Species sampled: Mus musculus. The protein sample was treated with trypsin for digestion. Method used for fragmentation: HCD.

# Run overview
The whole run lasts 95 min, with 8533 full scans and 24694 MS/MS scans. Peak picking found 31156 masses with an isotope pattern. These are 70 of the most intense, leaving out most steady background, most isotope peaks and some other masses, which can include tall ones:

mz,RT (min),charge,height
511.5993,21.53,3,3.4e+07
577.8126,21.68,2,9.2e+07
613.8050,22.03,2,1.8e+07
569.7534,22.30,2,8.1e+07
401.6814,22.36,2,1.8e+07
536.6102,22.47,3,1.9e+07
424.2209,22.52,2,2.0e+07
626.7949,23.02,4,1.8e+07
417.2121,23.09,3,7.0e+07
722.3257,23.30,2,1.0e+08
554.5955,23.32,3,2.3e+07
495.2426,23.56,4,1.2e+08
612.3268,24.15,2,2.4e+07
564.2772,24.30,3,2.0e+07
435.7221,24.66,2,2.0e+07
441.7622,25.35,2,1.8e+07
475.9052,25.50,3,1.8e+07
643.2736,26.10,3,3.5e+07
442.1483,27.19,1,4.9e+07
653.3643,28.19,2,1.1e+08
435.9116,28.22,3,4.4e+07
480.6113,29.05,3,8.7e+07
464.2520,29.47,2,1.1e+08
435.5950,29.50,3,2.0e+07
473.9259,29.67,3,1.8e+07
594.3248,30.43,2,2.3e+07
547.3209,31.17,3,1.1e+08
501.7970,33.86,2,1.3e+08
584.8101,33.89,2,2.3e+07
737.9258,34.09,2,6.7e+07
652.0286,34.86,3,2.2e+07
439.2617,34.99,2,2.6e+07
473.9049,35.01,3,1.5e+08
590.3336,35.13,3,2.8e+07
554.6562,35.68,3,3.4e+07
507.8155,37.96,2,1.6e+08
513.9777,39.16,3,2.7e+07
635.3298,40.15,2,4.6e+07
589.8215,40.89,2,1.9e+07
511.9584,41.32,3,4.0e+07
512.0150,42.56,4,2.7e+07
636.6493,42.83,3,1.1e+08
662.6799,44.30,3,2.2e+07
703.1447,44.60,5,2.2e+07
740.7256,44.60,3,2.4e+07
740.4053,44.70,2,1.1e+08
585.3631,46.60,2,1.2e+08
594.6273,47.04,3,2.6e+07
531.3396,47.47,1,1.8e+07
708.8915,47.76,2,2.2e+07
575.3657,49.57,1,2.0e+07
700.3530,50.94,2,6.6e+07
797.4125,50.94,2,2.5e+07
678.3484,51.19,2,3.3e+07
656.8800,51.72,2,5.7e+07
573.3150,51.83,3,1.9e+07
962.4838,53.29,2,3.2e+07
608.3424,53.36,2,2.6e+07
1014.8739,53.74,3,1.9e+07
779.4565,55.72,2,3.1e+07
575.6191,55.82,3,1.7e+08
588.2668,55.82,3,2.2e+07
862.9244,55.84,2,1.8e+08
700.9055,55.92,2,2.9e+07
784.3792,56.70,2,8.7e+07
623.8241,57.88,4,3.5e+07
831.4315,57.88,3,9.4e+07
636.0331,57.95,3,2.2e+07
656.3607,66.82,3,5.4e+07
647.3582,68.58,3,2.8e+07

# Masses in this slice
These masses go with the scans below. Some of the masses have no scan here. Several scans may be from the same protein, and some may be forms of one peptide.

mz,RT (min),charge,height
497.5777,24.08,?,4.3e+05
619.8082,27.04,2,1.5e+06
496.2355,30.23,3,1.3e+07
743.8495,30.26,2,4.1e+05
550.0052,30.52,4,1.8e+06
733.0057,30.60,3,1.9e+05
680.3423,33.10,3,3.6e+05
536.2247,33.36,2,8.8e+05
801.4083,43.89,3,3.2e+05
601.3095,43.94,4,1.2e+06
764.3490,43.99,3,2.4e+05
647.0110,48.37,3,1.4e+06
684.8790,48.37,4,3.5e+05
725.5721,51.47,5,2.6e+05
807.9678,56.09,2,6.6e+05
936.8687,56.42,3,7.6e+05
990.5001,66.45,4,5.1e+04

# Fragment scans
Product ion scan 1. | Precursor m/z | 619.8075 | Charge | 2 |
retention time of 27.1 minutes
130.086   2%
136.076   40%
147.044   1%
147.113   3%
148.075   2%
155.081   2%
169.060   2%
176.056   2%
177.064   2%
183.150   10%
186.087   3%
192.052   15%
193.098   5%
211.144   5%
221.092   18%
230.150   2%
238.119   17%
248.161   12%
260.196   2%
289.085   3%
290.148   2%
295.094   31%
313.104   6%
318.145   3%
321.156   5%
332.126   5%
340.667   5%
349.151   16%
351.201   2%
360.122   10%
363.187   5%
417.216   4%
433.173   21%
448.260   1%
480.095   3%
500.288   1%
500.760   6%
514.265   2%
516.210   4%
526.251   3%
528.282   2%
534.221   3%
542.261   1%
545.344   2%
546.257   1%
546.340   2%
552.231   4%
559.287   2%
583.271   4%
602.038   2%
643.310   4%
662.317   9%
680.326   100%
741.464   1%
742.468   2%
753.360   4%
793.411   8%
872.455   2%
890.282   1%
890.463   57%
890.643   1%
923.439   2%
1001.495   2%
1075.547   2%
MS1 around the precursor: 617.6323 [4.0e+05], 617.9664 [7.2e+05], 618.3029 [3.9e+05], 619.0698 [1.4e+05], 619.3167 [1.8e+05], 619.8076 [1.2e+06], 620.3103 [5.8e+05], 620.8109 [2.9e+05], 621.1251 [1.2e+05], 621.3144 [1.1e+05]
Sequence: YGQPLPGYDTK
Estimated probability: 99%
Peak assignments:
130.086   2% y(1)-NH3+
136.076   40% immonium Y
147.044   1% n/a
147.113   3% y(1)+
148.075   2% n/a
155.081   2% int PG
169.060   2% n/a
176.056   2% n/a
177.064   2% n/a
183.150   10% int PL-CO
186.087   3% int GQ
192.052   15% n/a
193.098   5% a(2)+
211.144   5% int PL
221.092   18% b(2)+
230.150   2% y(2)-H2O+
238.119   17% n/a
248.161   12% y(2)+
260.196   2% n/a
289.085   3% n/a
290.148   2% n/a
295.094   31% n/a
313.104   6% n/a
318.145   3% int PGY
321.156   5% a(3)+
332.126   5% b(3)-NH3+
340.667   5% y(6)++
349.151   16% b(3)+
351.201   2% n/a
360.122   10% n/a
363.187   5% y(3)+
417.216   4% n/a
433.173   21% int PGYD
448.260   1% n/a
480.095   3% n/a
500.288   1% n/a
500.760   6% y(9)-H2O++
514.265   2% n/a
516.210   4% n/a
526.251   3% y(4)+
528.282   2% int PLPGY
534.221   3% int PGYDT
542.261   1% b(5)-NH3+
545.344   2% n/a
546.257   1% n/a
546.340   2% n/a
552.231   4% n/a
559.287   2% b(5)+
583.271   4% y(5)+
602.038   2% n/a
643.310   4% int PLPGYD
662.317   9% y(6)-H2O+
680.326   100% y(6)+
741.464   1% n/a
742.468   2% n/a
753.360   4% n/a
793.411   8% y(7)+
872.455   2% y(8)-H2O+
890.282   1% n/a
890.463   57% y(8)+
890.643   1% n/a
923.439   2% n/a
1001.495   2% y(9)-NH3+
1075.547   2% y(10)+

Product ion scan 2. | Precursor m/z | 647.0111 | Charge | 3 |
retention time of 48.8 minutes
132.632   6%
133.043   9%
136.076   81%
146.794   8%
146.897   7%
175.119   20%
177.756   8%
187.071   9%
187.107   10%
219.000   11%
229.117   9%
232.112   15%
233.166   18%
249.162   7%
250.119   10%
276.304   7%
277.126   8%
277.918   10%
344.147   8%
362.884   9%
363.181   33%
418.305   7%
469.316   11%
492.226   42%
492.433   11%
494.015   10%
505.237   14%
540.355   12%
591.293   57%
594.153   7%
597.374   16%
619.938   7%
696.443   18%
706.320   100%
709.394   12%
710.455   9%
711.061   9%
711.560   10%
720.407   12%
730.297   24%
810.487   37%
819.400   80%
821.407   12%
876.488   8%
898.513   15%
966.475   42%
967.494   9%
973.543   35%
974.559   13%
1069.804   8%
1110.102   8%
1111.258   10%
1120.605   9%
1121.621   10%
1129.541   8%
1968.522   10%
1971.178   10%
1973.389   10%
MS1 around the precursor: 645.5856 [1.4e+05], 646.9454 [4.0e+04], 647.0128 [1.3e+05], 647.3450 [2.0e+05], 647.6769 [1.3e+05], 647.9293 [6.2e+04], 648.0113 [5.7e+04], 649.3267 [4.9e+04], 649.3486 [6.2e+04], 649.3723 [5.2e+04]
Sequence: KQLVAGVNYFLDVEMGR
Estimated probability: 99%
Peak assignments:
132.632   6% n/a
133.043   9% n/a
136.076   81% immonium Y
146.794   8% n/a
146.897   7% n/a
175.119   20% y(1)+
177.756   8% n/a
187.071   9% n/a
187.107   10% n/a
219.000   11% n/a
229.117   9% int LD
232.112   15% n/a
233.166   18% n/a
249.162   7% n/a
250.119   10% n/a
276.304   7% n/a
277.126   8% n/a
277.918   10% n/a
344.147   8% int DVE
362.884   9% n/a
363.181   33% y(3)+
418.305   7% n/a
469.316   11% b(4)+
492.226   42% y(4)+
492.433   11% n/a
494.015   10% n/a
505.237   14% n/a
540.355   12% b(5)+
591.293   57% y(5)+
594.153   7% n/a
597.374   16% b(6)+
619.938   7% n/a
696.443   18% b(7)+
706.320   100% y(6)+
709.394   12% n/a
710.455   9% n/a
711.061   9% n/a
711.560   10% n/a
720.407   12% n/a
730.297   24% n/a
810.487   37% b(8)+
819.400   80% y(7)+
821.407   12% n/a
876.488   8% n/a
898.513   15% n/a
966.475   42% y(8)+
967.494   9% n/a
973.543   35% b(9)+
974.559   13% n/a
1069.804   8% n/a
1110.102   8% n/a
1111.258   10% n/a
1120.605   9% b(10)+
1121.621   10% n/a
1129.541   8% y(9)+
1968.522   10% n/a
1971.178   10% n/a
1973.389   10% n/a

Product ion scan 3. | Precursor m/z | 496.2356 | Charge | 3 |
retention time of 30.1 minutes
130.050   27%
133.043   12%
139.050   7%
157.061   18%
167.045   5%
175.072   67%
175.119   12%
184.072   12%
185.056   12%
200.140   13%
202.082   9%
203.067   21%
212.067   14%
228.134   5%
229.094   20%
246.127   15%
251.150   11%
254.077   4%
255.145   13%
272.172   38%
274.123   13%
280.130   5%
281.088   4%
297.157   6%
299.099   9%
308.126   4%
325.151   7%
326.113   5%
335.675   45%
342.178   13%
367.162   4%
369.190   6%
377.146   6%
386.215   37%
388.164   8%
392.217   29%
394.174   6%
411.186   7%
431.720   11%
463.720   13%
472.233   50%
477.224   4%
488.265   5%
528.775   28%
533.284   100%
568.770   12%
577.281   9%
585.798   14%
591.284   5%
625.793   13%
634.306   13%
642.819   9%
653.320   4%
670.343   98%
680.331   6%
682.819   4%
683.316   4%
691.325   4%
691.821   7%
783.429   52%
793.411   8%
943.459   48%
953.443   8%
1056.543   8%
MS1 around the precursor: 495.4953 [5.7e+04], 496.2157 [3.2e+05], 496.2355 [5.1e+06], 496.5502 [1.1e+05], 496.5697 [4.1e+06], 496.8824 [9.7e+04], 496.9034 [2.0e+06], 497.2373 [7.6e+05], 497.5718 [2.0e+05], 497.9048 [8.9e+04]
Sequence: DSNNLC[Carbamidomethyl]LHFNPR
Estimated probability: 99%
Peak assignments:
130.050   27% n/a
133.043   12% immonium C(cam)
139.050   7% n/a
157.061   18% n/a
167.045   5% n/a
175.072   67% a(2)+
175.119   12% y(1)+
184.072   12% int SN-H2O
185.056   12% b(2)-H2O+
200.140   13% int NL-CO
202.082   9% int SN
203.067   21% b(2)+
212.067   14% n/a
228.134   5% int NL
229.094   20% int NN
246.127   15% int LC[Carbamidomethyl]-CO
251.150   11% int LH
254.077   4% n/a
255.145   13% y(2)-NH3+
272.172   38% y(2)+
274.123   13% int LC[Carbamidomethyl]
280.130   5% n/a
281.088   4% n/a
297.157   6% n/a
299.099   9% b(3)-H2O+
308.126   4% n/a
325.151   7% n/a
326.113   5% n/a
335.675   45% y(5)++
342.178   13% int NNL
367.162   4% n/a
369.190   6% y(3)-NH3+
377.146   6% n/a
386.215   37% y(3)+
388.164   8% int NLC[Carbamidomethyl]
392.217   29% y(6)++
394.174   6% n/a
411.186   7% n/a
431.720   11% n/a
463.720   13% y(7)-NH3++
472.233   50% y(7)++
477.224   4% n/a
488.265   5% n/a
528.775   28% y(8)++
533.284   100% y(4)+
568.770   12% n/a
577.281   9% y(9)-NH3++
585.798   14% y(9)++
591.284   5% n/a
625.793   13% n/a
634.306   13% y(10)-NH3++
642.819   9% y(10)++
653.320   4% y(5)-NH3+
670.343   98% y(5)+
680.331   6% n/a
682.819   4% n/a
683.316   4% n/a
691.325   4% n/a
691.821   7% n/a
783.429   52% y(6)+
793.411   8% n/a
943.459   48% y(7)+
953.443   8% n/a
1056.543   8% y(8)+

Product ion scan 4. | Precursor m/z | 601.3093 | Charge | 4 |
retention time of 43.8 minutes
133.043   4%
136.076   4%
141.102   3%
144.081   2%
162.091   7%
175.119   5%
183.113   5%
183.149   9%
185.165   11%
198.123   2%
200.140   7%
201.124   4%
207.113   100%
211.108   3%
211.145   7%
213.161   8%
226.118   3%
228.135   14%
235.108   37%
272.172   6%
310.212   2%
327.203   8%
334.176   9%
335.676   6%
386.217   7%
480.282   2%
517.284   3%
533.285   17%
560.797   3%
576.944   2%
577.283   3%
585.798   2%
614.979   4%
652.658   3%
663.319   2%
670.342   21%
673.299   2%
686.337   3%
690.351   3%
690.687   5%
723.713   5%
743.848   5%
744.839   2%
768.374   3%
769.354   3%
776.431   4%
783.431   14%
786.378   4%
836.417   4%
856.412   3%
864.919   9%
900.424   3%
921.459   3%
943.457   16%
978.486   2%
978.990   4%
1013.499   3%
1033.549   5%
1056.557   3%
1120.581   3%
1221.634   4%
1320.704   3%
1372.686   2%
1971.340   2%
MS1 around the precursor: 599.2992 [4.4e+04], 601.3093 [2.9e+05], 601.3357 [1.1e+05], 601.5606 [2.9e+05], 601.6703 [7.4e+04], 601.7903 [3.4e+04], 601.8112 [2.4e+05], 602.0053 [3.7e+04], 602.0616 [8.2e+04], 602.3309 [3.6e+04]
Against scan 3, the neutral mass is about 915.52 Da heavier. The peaks in common include that scan's y(3)+, y(4)+, y(5)+, y(5)++, y(6)+, y(7)+, y(8)+ and y(9)++.
Sequence: SFVLNLGK[Carbamidomethyl]DSNNLC[Carbamidomethyl]LHFNPR
Estimated probability: 90%
Peak assignments:
133.043   4% immonium C(cam)
136.076   4% n/a
141.102   3% n/a
144.081   2% n/a
162.091   7% n/a
175.119   5% y(1)+
183.113   5% n/a
183.149   9% n/a
185.165   11% int VL-CO
198.123   2% n/a
200.140   7% int LN-CO
201.124   4% n/a
207.113   100% a(2)+
211.108   3% n/a
211.145   7% n/a
213.161   8% int VL
226.118   3% n/a
228.135   14% int LN
235.108   37% b(2)+
272.172   6% y(2)+
310.212   2% n/a
327.203   8% int VLN
334.176   9% b(3)+
335.676   6% y(5)++
386.217   7% y(3)+
480.282   2% n/a
517.284   3% n/a
533.285   17% y(4)+
560.797   3% n/a
576.944   2% y(14)+++
577.283   3% y(9)-NH3++
585.798   2% y(9)++
614.979   4% n/a
652.658   3% y(16)+++
663.319   2% n/a
670.342   21% y(5)+
673.299   2% n/a
686.337   3% y(11)++
690.351   3% y(17)+++
690.687   5% y(17)+++ isotope
723.713   5% n/a
743.848   5% y(12)++
744.839   2% n/a
768.374   3% n/a
769.354   3% n/a
776.431   4% n/a
783.431   14% y(6)+
786.378   4% n/a
836.417   4% y(13)++
856.412   3% y(14)-NH3++
864.919   9% y(14)++
900.424   3% n/a
921.459   3% y(15)++
943.457   16% y(7)+
978.486   2% y(16)++
978.990   4% y(16)++ isotope
1013.499   3% n/a
1033.549   5% n/a
1056.557   3% y(8)+
1120.581   3% n/a
1221.634   4% n/a
1320.704   3% n/a
1372.686   2% n/a
1971.340   2% n/a

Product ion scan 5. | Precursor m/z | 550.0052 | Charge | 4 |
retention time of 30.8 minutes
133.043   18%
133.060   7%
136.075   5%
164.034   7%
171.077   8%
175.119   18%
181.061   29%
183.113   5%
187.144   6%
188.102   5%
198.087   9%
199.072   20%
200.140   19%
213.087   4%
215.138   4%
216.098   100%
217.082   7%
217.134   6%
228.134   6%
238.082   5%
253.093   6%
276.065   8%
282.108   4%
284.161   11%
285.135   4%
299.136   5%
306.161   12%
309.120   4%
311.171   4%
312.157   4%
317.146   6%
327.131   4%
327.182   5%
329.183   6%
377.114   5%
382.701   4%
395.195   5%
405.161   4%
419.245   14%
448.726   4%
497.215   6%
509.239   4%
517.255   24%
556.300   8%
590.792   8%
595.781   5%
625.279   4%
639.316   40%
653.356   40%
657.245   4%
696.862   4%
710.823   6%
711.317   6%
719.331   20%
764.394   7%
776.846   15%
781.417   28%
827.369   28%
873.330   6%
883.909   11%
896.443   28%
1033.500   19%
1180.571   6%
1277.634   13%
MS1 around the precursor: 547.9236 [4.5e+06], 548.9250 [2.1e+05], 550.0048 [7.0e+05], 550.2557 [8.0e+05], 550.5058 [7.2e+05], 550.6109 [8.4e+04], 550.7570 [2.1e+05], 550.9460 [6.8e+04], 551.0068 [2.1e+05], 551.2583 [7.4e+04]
Sequence: SQTNLTDC[Carbamidomethyl]PFHDQPHLMR
Estimated probability: 99%
Peak assignments:
133.043   18% immonium C(cam)
133.060   7% n/a
136.075   5% n/a
164.034   7% n/a
171.077   8% n/a
175.119   18% y(1)+
181.061   29% n/a
183.113   5% n/a
187.144   6% int LT-CO
188.102   5% a(2)+
198.087   9% b(2)-H2O+
199.072   20% b(2)-NH3+
200.140   19% int NL-CO
213.087   4% n/a
215.138   4% int LT
216.098   100% b(2)+
217.082   7% int TD
217.134   6% n/a
228.134   6% int NL
238.082   5% n/a
253.093   6% int HD
276.065   8% int DC[Carbamidomethyl]
282.108   4% n/a
284.161   11% n/a
285.135   4% int FH
299.136   5% b(3)-H2O+
306.161   12% y(2)+
309.120   4% n/a
311.171   4% int TNL-H2O
312.157   4% n/a
317.146   6% b(3)+
327.131   4% n/a
327.182   5% y(5)++
329.183   6% int TNL
377.114   5% int TDC[Carbamidomethyl]
382.701   4% y(6)-NH3++
395.195   5% n/a
405.161   4% int C[Carbamidomethyl]PF
419.245   14% y(3)+
448.726   4% y(7)++
497.215   6% int PFHD
509.239   4% n/a
517.255   24% y(8)++
556.300   8% y(4)+
590.792   8% y(9)++
595.781   5% n/a
625.279   4% int PFHDQ
639.316   40% y(10)++
653.356   40% y(5)+
657.245   4% n/a
696.862   4% n/a
710.823   6% y(11)-NH3++
711.317   6% n/a
719.331   20% y(11)++
764.394   7% y(6)-NH3+
776.846   15% y(12)++
781.417   28% y(6)+
827.369   28% y(13)++
873.330   6% n/a
883.909   11% y(14)++
896.443   28% y(7)+
1033.500   19% y(8)+
1180.571   6% y(9)+
1277.634   13% y(10)+

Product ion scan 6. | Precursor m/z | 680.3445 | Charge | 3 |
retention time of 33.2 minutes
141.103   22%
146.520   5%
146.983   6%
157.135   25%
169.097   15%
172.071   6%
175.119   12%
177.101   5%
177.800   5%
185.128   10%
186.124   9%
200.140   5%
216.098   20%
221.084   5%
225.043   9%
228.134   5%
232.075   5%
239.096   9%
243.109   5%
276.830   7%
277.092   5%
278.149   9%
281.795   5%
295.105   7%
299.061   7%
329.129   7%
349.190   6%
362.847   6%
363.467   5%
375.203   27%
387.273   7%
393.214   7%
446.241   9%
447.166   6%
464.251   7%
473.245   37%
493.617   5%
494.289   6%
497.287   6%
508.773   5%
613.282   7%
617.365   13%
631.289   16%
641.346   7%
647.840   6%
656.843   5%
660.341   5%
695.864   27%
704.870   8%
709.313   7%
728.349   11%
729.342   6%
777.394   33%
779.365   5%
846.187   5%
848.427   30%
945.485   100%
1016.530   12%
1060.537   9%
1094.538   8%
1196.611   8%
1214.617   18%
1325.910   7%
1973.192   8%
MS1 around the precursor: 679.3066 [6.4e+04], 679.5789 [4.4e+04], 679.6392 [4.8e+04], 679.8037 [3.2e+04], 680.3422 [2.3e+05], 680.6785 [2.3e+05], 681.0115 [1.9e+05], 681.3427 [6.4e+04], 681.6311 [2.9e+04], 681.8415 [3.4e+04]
Sequence: ALSQC[Carbamidomethyl]APPPTAPAC[Carbamidomethyl]TELVR
Estimated probability: 99%
Peak assignments:
141.103   22% int AP-CO
146.520   5% n/a
146.983   6% n/a
157.135   25% a(2)+
169.097   15% int AP
172.071   6% n/a
175.119   12% y(1)+
177.101   5% n/a
177.800   5% n/a
185.128   10% b(2)+
186.124   9% n/a
200.140   5% n/a
216.098   20% int SQ
221.084   5% n/a
225.043   9% n/a
228.134   5% n/a
232.075   5% int C[Carbamidomethyl]A
239.096   9% n/a
243.109   5% n/a
276.830   7% n/a
277.092   5% n/a
278.149   9% n/a
281.795   5% n/a
295.105   7% n/a
299.061   7% n/a
329.129   7% int C[Carbamidomethyl]AP
349.190   6% n/a
362.847   6% n/a
363.467   5% n/a
375.203   27% n/a
387.273   7% y(3)+
393.214   7% int PPPT
446.241   9% n/a
447.166   6% int SQC[Carbamidomethyl]A
464.251   7% int PPPTA
473.245   37% y(8)++
493.617   5% n/a
494.289   6% n/a
497.287   6% n/a
508.773   5% y(9)++
613.282   7% b(6)-H2O+
617.365   13% y(5)+
631.289   16% b(6)+
641.346   7% n/a
647.840   6% n/a
656.843   5% n/a
660.341   5% n/a
695.864   27% y(13)-H2O++
704.870   8% y(13)++
709.313   7% n/a
728.349   11% b(7)+
729.342   6% n/a
777.394   33% y(6)+
779.365   5% n/a
846.187   5% n/a
848.427   30% y(7)+
945.485   100% y(8)+
1016.530   12% y(9)+
1060.537   9% n/a
1094.538   8% b(11)+
1196.611   8% y(11)-H2O+
1214.617   18% y(11)+
1325.910   7% n/a
1973.192   8% n/a

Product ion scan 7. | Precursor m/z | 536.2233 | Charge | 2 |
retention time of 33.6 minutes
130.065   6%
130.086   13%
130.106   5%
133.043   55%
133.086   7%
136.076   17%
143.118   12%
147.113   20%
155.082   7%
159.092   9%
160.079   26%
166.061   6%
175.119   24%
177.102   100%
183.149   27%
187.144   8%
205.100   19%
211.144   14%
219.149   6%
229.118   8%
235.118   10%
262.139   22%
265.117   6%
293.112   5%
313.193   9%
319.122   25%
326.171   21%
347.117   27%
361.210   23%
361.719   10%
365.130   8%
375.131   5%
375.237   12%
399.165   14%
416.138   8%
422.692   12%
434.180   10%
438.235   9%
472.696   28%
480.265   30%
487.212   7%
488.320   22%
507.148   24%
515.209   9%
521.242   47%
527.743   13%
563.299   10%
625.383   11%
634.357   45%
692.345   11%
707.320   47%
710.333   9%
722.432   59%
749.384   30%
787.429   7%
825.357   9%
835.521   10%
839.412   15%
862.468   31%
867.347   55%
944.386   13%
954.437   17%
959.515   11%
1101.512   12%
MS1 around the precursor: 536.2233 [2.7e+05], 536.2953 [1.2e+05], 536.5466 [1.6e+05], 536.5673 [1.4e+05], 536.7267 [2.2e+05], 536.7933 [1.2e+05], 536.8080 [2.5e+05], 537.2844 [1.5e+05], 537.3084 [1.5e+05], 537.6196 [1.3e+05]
Sequence: GFC[Carbamidomethyl]WC[Carbamidomethyl]VDK
Estimated probability: 99%
Peak assignments:
130.065   6% n/a
130.086   13% y(1)-NH3+
130.106   5% n/a
133.043   55% immonium C(cam)
133.086   7% n/a
136.076   17% n/a
143.118   12% n/a
147.113   20% y(1)+
155.082   7% n/a
159.092   9% immonium W
160.079   26% n/a
166.061   6% n/a
175.119   24% n/a
177.102   100% a(2)+
183.149   27% n/a
187.144   8% n/a
205.100   19% b(2)+
211.144   14% n/a
219.149   6% n/a
229.118   8% n/a
235.118   10% n/a
262.139   22% y(2)+
265.117   6% n/a
293.112   5% n/a
313.193   9% n/a
319.122   25% n/a
326.171   21% n/a
347.117   27% b(3)-H2O+
361.210   23% y(3)+
361.719   10% n/a
365.130   8% b(3)+
375.131   5% n/a
375.237   12% n/a
399.165   14% n/a
416.138   8% n/a
422.692   12% n/a
434.180   10% y(6)++
438.235   9% n/a
472.696   28% n/a
480.265   30% n/a
487.212   7% n/a
488.320   22% n/a
507.148   24% int C[Carbamidomethyl]WC[Carbamidomethyl]
515.209   9% n/a
521.242   47% y(4)+
527.743   13% n/a
563.299   10% n/a
625.383   11% n/a
634.357   45% n/a
692.345   11% n/a
707.320   47% y(5)+
710.333   9% n/a
722.432   59% n/a
749.384   30% n/a
787.429   7% n/a
825.357   9% n/a
835.521   10% n/a
839.412   15% n/a
862.468   31% n/a
867.347   55% y(6)+
944.386   13% n/a
954.437   17% n/a
959.515   11% n/a
1101.512   12% n/a

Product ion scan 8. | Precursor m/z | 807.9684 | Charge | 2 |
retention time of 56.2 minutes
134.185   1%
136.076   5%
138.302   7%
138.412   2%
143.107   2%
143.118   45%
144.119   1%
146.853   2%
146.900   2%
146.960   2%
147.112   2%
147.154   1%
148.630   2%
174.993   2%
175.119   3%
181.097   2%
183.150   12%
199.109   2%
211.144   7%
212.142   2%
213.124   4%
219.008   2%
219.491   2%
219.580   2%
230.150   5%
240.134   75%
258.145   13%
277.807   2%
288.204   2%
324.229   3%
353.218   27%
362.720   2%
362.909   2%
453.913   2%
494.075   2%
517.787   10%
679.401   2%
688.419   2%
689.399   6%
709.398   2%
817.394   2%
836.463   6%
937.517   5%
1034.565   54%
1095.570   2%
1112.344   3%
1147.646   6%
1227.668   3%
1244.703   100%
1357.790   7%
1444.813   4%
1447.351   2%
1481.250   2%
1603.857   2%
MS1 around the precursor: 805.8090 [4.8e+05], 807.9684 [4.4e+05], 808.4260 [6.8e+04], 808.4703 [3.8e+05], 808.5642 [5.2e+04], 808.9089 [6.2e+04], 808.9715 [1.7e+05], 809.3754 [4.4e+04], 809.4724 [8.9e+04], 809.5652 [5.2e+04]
Sequence: unknown

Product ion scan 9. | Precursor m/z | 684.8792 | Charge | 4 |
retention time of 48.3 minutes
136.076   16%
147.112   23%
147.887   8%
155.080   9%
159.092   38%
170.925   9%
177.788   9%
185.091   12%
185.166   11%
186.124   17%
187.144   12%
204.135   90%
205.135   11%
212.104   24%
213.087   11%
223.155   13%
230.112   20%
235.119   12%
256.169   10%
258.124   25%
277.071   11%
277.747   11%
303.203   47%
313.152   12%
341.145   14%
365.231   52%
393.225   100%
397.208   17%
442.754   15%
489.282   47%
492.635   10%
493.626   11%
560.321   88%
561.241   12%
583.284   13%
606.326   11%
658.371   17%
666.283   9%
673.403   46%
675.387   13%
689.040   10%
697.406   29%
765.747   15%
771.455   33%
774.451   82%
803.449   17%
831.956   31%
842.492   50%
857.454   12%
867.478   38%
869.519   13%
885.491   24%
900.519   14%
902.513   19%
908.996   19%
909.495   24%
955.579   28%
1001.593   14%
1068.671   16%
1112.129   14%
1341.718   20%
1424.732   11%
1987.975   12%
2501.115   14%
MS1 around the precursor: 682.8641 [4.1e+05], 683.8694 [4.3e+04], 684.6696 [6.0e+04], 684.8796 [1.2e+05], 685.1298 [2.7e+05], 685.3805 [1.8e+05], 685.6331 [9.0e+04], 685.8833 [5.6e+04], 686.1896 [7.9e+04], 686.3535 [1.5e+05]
Sequence: AALHPPALAILSHTPDGATQTIAWVGK
Estimated probability: 99%
Peak assignments:
136.076   16% n/a
147.112   23% y(1)+
147.887   8% n/a
155.080   9% n/a
159.092   38% immonium W
170.925   9% n/a
177.788   9% n/a
185.091   12% int PD-CO
185.166   11% n/a
186.124   17% y(2)-H2O+
187.144   12% n/a
204.135   90% y(2)+
205.135   11% n/a
212.104   24% n/a
213.087   11% int PD
223.155   13% n/a
230.112   20% n/a
235.119   12% int HP
256.169   10% b(3)+
258.124   25% int AW
277.071   11% n/a
277.747   11% n/a
303.203   47% y(3)+
313.152   12% n/a
341.145   14% int PDGA
365.231   52% a(4)+
393.225   100% b(4)+
397.208   17% n/a
442.754   15% y(8)-H2O++
489.282   47% y(4)+
492.635   10% n/a
493.626   11% n/a
560.321   88% y(5)+
561.241   12% n/a
583.284   13% n/a
606.326   11% n/a
658.371   17% b(7)+
666.283   9% n/a
673.403   46% y(6)+
675.387   13% n/a
689.040   10% n/a
697.406   29% b(14)++
765.747   15% n/a
771.455   33% b(8)+
774.451   82% y(7)+
803.449   17% b(16)++
831.956   31% b(17)++
842.492   50% b(9)+
857.454   12% n/a
867.478   38% b(18)++
869.519   13% n/a
885.491   24% y(8)-NH3+
900.519   14% n/a
902.513   19% y(8)+
908.996   19% b(19)-H2O++
909.495   24% b(19)-H2O++ isotope
955.579   28% b(10)+
1001.593   14% n/a
1068.671   16% b(11)+
1112.129   14% n/a
1341.718   20% n/a
1424.732   11% n/a
1987.975   12% n/a
2501.115   14% n/a

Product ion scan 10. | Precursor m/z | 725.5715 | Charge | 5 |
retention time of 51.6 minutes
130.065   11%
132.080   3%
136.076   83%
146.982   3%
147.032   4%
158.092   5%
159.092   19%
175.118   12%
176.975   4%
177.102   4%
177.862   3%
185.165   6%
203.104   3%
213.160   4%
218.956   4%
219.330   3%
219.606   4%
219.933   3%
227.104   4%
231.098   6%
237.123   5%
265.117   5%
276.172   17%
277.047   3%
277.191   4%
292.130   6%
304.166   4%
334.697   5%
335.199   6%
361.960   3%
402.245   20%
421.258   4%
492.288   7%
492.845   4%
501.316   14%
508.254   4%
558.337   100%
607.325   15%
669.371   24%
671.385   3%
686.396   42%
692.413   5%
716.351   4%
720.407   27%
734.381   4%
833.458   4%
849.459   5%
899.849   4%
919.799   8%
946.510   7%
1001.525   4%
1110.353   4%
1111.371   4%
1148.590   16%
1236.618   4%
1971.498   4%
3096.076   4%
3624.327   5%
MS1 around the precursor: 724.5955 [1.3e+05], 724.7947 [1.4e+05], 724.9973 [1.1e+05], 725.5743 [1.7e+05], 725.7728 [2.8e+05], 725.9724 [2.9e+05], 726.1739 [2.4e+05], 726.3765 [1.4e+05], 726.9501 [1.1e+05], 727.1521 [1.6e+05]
Sequence: VLAHADIPELGSIHFDKDELWTEGTYQGVNLR
Estimated probability: 90%
Peak assignments:
130.065   11% n/a
132.080   3% n/a
136.076   83% immonium Y
146.982   3% n/a
147.032   4% n/a
158.092   5% y(1)-NH3+
159.092   19% immonium W
175.118   12% y(1)+
176.975   4% n/a
177.102   4% n/a
177.862   3% n/a
185.165   6% a(2)+
203.104   3% int TE-CO
213.160   4% b(2)+
218.956   4% n/a
219.330   3% n/a
219.606   4% n/a
219.933   3% n/a
227.104   4% int PE
231.098   6% int TE
237.123   5% int TY-CO
265.117   5% int TY
276.172   17% n/a
277.047   3% n/a
277.191   4% n/a
292.130   6% int YQ
304.166   4% b(6)++
334.697   5% n/a
335.199   6% n/a
361.960   3% n/a
402.245   20% y(3)+
421.258   4% b(4)+
492.288   7% b(5)+
492.845   4% n/a
501.316   14% y(4)+
508.254   4% n/a
558.337   100% y(5)+
607.325   15% b(6)+
669.371   24% y(6)-NH3+
671.385   3% n/a
686.396   42% y(6)+
692.413   5% a(7)+
716.351   4% n/a
720.407   27% b(7)+
734.381   4% b(20)+++
833.458   4% n/a
849.459   5% y(7)+
899.849   4% n/a
919.799   8% n/a
946.510   7% b(9)+
1001.525   4% n/a
1110.353   4% n/a
1111.371   4% n/a
1148.590   16% n/a
1236.618   4% n/a
1971.498   4% n/a
3096.076   4% n/a
3624.327   5% n/a

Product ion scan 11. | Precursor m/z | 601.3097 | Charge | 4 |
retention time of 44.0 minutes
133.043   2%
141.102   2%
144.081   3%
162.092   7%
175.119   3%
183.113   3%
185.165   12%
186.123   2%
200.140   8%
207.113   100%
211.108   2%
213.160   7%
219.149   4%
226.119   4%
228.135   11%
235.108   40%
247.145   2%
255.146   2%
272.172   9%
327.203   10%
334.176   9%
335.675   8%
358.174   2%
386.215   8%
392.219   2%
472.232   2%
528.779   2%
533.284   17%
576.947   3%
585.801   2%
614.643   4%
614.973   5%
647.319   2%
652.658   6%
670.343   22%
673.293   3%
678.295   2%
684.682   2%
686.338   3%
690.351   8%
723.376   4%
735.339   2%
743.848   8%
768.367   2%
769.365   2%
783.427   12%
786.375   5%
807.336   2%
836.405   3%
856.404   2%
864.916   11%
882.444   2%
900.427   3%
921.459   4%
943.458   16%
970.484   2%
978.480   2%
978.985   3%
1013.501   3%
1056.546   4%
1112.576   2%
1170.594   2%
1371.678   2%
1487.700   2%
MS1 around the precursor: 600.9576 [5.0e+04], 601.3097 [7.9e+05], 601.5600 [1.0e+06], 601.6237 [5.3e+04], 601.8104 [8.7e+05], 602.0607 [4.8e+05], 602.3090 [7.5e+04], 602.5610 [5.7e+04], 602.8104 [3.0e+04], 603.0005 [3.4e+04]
Same precursor as scan 4 and at about the same time. The peaks in common include that scan's y(12)++, y(13)++, y(14)++, y(14)+++, y(15)++, y(16)++, y(16)+++ and y(17)+++.
Sequence: SFVLNLGK[Carbamidomethyl]DSNNLC[Carbamidomethyl]LHFNPR
Estimated probability: 90%
Peak assignments:
133.043   2% immonium C(cam)
141.102   2% n/a
144.081   3% n/a
162.092   7% n/a
175.119   3% y(1)+
183.113   3% n/a
185.165   12% int VL-CO
186.123   2% n/a
200.140   8% int LN-CO
207.113   100% a(2)+
211.108   2% n/a
213.160   7% int VL
219.149   4% int FV-CO
226.119   4% n/a
228.135   11% int LN
235.108   40% b(2)+
247.145   2% int FV
255.146   2% y(2)-NH3+
272.172   9% y(2)+
327.203   10% int VLN
334.176   9% b(3)+
335.675   8% y(5)++
358.174   2% int GK[Carbamidomethyl]D
386.215   8% y(3)+
392.219   2% y(6)++
472.232   2% y(7)++
528.779   2% y(8)++
533.284   17% y(4)+
576.947   3% y(14)+++
585.801   2% y(9)++
614.643   4% y(15)+++
614.973   5% y(15)+++ isotope
647.319   2% n/a
652.658   6% y(16)+++
670.343   22% y(5)+
673.293   3% n/a
678.295   2% n/a
684.682   2% n/a
686.338   3% y(11)++
690.351   8% y(17)+++
723.376   4% y(18)+++
735.339   2% y(12)-NH3++
743.848   8% y(12)++
768.367   2% n/a
769.365   2% n/a
783.427   12% y(6)+
786.375   5% n/a
807.336   2% n/a
836.405   3% y(13)++
856.404   2% y(14)-NH3++
864.916   11% y(14)++
882.444   2% n/a
900.427   3% n/a
921.459   4% y(15)++
943.458   16% y(7)+
970.484   2% n/a
978.480   2% y(16)++
978.985   3% y(16)++ isotope
1013.501   3% n/a
1056.546   4% y(8)+
1112.576   2% n/a
1170.594   2% y(9)+
1371.678   2% n/a
1487.700   2% n/a

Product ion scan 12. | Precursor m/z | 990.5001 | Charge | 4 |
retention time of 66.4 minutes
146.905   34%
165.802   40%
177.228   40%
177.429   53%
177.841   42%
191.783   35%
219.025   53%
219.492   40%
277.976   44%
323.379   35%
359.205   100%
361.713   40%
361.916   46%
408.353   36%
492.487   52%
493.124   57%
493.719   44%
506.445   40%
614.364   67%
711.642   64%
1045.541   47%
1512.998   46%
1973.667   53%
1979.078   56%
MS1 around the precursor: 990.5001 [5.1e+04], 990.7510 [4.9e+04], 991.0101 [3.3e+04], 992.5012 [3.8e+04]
Sequence: VTEELWQAALATLNPNPTDSC[Carbamidomethyl]PLYLNC[Carbamidomethyl]ATVAALPSR picked at isotope +2
Estimated probability: 55%
Peak assignments:
146.905   34% n/a
165.802   40% n/a
177.228   40% n/a
177.429   53% n/a
177.841   42% n/a
191.783   35% n/a
219.025   53% n/a
219.492   40% n/a
277.976   44% n/a
323.379   35% n/a
359.205   100% y(3)+
361.713   40% n/a
361.916   46% n/a
408.353   36% n/a
492.487   52% n/a
493.124   57% n/a
493.719   44% n/a
506.445   40% n/a
614.364   67% y(6)+
711.642   64% n/a
1045.541   47% y(10)+
1512.998   46% n/a
1973.667   53% n/a
1979.078   56% n/a

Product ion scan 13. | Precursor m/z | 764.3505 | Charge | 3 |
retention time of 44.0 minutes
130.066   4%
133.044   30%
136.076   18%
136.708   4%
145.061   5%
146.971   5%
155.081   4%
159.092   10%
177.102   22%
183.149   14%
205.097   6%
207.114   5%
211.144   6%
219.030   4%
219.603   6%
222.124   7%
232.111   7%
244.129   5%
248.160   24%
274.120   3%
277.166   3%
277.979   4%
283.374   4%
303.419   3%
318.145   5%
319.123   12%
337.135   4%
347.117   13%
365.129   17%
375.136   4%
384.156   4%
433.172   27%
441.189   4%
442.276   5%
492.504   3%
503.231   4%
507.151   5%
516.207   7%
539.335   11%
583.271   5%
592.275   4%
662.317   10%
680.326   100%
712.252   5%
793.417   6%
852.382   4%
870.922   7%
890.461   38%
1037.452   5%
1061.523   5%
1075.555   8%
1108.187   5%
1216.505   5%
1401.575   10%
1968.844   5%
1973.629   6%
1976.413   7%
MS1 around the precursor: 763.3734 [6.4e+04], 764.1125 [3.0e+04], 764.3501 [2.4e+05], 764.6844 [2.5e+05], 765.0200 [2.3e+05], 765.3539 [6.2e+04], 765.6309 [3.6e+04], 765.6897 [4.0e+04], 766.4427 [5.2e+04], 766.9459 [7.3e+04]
Relative to scan 1, this peptide measures about 1052.43 Da heavier. Recurring here: scan 1's y(2)+, y(5)+, y(6)+, y(7)+, y(8)+ and y(10)+. Moved by the same mass: scan 1's b(3)+ to 1401.575 (b(11)+ here).
Sequence: GFC[Carbamidomethyl]WC[Carbamidomethyl]VDKYGQPLPGYDTK
Estimated probability: 99%
Peak assignments:
130.066   4% n/a
133.044   30% immonium C(cam)
136.076   18% immonium Y
136.708   4% n/a
145.061   5% n/a
146.971   5% n/a
155.081   4% int PG
159.092   10% immonium W
177.102   22% a(2)+
183.149   14% int PL-CO
205.097   6% b(2)+
207.114   5% n/a
211.144   6% int PL
219.030   4% n/a
219.603   6% n/a
222.124   7% n/a
232.111   7% n/a
244.129   5% int DK
248.160   24% y(2)+
274.120   3% n/a
277.166   3% n/a
277.979   4% n/a
283.374   4% n/a
303.419   3% n/a
318.145   5% int PGY
319.123   12% n/a
337.135   4% a(3)+
347.117   13% b(3)-H2O+
365.129   17% b(3)+
375.136   4% int C[Carbamidomethyl]VD
384.156   4% n/a
433.172   27% int PGYD
441.189   4% n/a
442.276   5% n/a
492.504   3% n/a
503.231   4% int C[Carbamidomethyl]VDK
507.151   5% int C[Carbamidomethyl]WC[Carbamidomethyl]
516.207   7% n/a
539.335   11% n/a
583.271   5% y(5)+
592.275   4% n/a
662.317   10% y(6)-H2O+
680.326   100% y(6)+
712.252   5% n/a
793.417   6% y(7)+
852.382   4% n/a
870.922   7% y(15)++
890.461   38% y(8)+
1037.452   5% n/a
1061.523   5% n/a
1075.555   8% y(10)+
1108.187   5% n/a
1216.505   5% b(9)+
1401.575   10% b(11)+
1968.844   5% n/a
1973.629   6% n/a
1976.413   7% n/a

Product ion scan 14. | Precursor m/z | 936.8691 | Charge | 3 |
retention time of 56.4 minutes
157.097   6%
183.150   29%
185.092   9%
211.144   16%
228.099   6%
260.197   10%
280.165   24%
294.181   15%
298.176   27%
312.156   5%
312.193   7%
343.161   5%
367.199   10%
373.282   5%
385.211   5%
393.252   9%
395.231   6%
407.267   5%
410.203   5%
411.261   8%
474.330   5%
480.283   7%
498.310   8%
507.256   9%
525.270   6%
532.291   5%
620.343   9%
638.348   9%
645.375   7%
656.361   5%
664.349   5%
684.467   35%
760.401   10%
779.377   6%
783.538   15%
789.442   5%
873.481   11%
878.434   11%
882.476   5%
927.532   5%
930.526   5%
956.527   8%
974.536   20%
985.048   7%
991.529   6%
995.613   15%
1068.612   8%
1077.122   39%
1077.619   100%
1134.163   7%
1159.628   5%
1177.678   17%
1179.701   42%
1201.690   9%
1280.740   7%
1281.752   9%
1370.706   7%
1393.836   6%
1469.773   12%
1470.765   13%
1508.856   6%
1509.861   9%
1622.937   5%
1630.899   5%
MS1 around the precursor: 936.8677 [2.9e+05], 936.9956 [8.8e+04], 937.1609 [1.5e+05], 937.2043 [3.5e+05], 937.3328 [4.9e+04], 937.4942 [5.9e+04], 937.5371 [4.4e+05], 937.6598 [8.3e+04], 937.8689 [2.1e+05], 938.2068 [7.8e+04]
Sequence: ASSPISLPPVTHLDLTPSPDVPLTILK
Estimated probability: 99%
Peak assignments:
157.097   6% n/a
183.150   29% n/a
185.092   9% n/a
211.144   16% n/a
228.099   6% b(3)-H2O+
260.197   10% y(2)+
280.165   24% int SPI-H2O
294.181   15% int PPV
298.176   27% int SPI
312.156   5% int PDV
312.193   7% int LTP
343.161   5% b(4)+
367.199   10% n/a
373.282   5% y(3)+
385.211   5% int SSPI
393.252   9% n/a
395.231   6% int SLPP
407.267   5% int LPPV
410.203   5% n/a
411.261   8% int PISL
474.330   5% y(4)+
480.283   7% n/a
498.310   8% y(9)++
507.256   9% n/a
525.270   6% b(6)-H2O+
532.291   5% int PPVTH
620.343   9% n/a
638.348   9% b(7)-H2O+
645.375   7% int PPVTHL
656.361   5% b(7)+
664.349   5% n/a
684.467   35% y(6)+
760.401   10% n/a
779.377   6% n/a
783.538   15% y(7)+
789.442   5% n/a
873.481   11% n/a
878.434   11% n/a
882.476   5% n/a
927.532   5% n/a
930.526   5% y(17)++
956.527   8% n/a
974.536   20% n/a
985.048   7% n/a
991.529   6% n/a
995.613   15% y(9)+
1068.612   8% y(20)-NH3++
1077.122   39% y(20)++
1077.619   100% n/a
1134.163   7% n/a
1159.628   5% n/a
1177.678   17% n/a
1179.701   42% y(11)+
1201.690   9% n/a
1280.740   7% y(12)+
1281.752   9% y(12)+ isotope
1370.706   7% n/a
1393.836   6% y(13)+
1469.773   12% n/a
1470.765   13% n/a
1508.856   6% y(14)+
1509.861   9% y(14)+ isotope
1622.937   5% n/a
1630.899   5% n/a

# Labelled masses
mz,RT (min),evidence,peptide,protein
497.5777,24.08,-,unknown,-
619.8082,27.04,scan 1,YGQPLPGYDTK,Igfbp3
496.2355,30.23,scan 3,DSNNLC[Carbamidomethyl]LHFNPR,Lgals1
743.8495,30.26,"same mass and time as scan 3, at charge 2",DSNNLC[Carbamidomethyl]LHFNPR,Lgals1
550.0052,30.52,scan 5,SQTNLTDC[Carbamidomethyl]PFHDQPHLMR,Cst3
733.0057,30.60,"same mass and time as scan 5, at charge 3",SQTNLTDC[Carbamidomethyl]PFHDQPHLMR,Cst3
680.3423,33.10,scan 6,ALSQC[Carbamidomethyl]APPPTAPAC[Carbamidomethyl]TELVR,Igfbp3
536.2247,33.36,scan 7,GFC[Carbamidomethyl]WC[Carbamidomethyl]VDK,Igfbp3
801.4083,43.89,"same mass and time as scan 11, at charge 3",SFVLNLGK[Carbamidomethyl]DSNNLC[Carbamidomethyl]LHFNPR,Lgals1
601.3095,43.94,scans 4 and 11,SFVLNLGK[Carbamidomethyl]DSNNLC[Carbamidomethyl]LHFNPR,Lgals1
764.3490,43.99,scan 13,GFC[Carbamidomethyl]WC[Carbamidomethyl]VDKYGQPLPGYDTK,Igfbp3
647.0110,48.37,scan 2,KQLVAGVNYFLDVEMGR,Cst3
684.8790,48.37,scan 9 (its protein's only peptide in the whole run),AALHPPALAILSHTPDGATQTIAWVGK,Npepl1 (rests on one peptide)
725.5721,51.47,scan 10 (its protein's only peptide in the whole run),VLAHADIPELGSIHFDKDELWTEGTYQGVNLR,Mmp19 (rests on one peptide)
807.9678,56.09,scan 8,unknown,-
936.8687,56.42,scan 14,ASSPISLPPVTHLDLTPSPDVPLTILK,Lgmn
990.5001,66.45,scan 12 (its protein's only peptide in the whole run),VTEELWQAALATLNPNPTDSC[Carbamidomethyl]PLYLNC[Carbamidomethyl]ATVAALPSR picked at isotope +2 (uncertain),"Npepl1, if the peptide is right (rests on one peptide)"

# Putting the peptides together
- Scans 1, 6, 7 and 13: 4 peptides of Insulin-like growth factor-binding protein 3 (Igfbp3, P47878). These scans cover residues 47-65 and 261-279 of its 292 residues.
- Scans 2 and 5: 2 peptides of Cystatin-C (Cst3, P21460). These scans cover residues 74-90 and 96-113 of its 140 residues.
- Scans 3, 4 and 11: 2 peptides of Galectin-1 (Lgals1, P16045). These scans cover residues 30-49 of its 135 residues.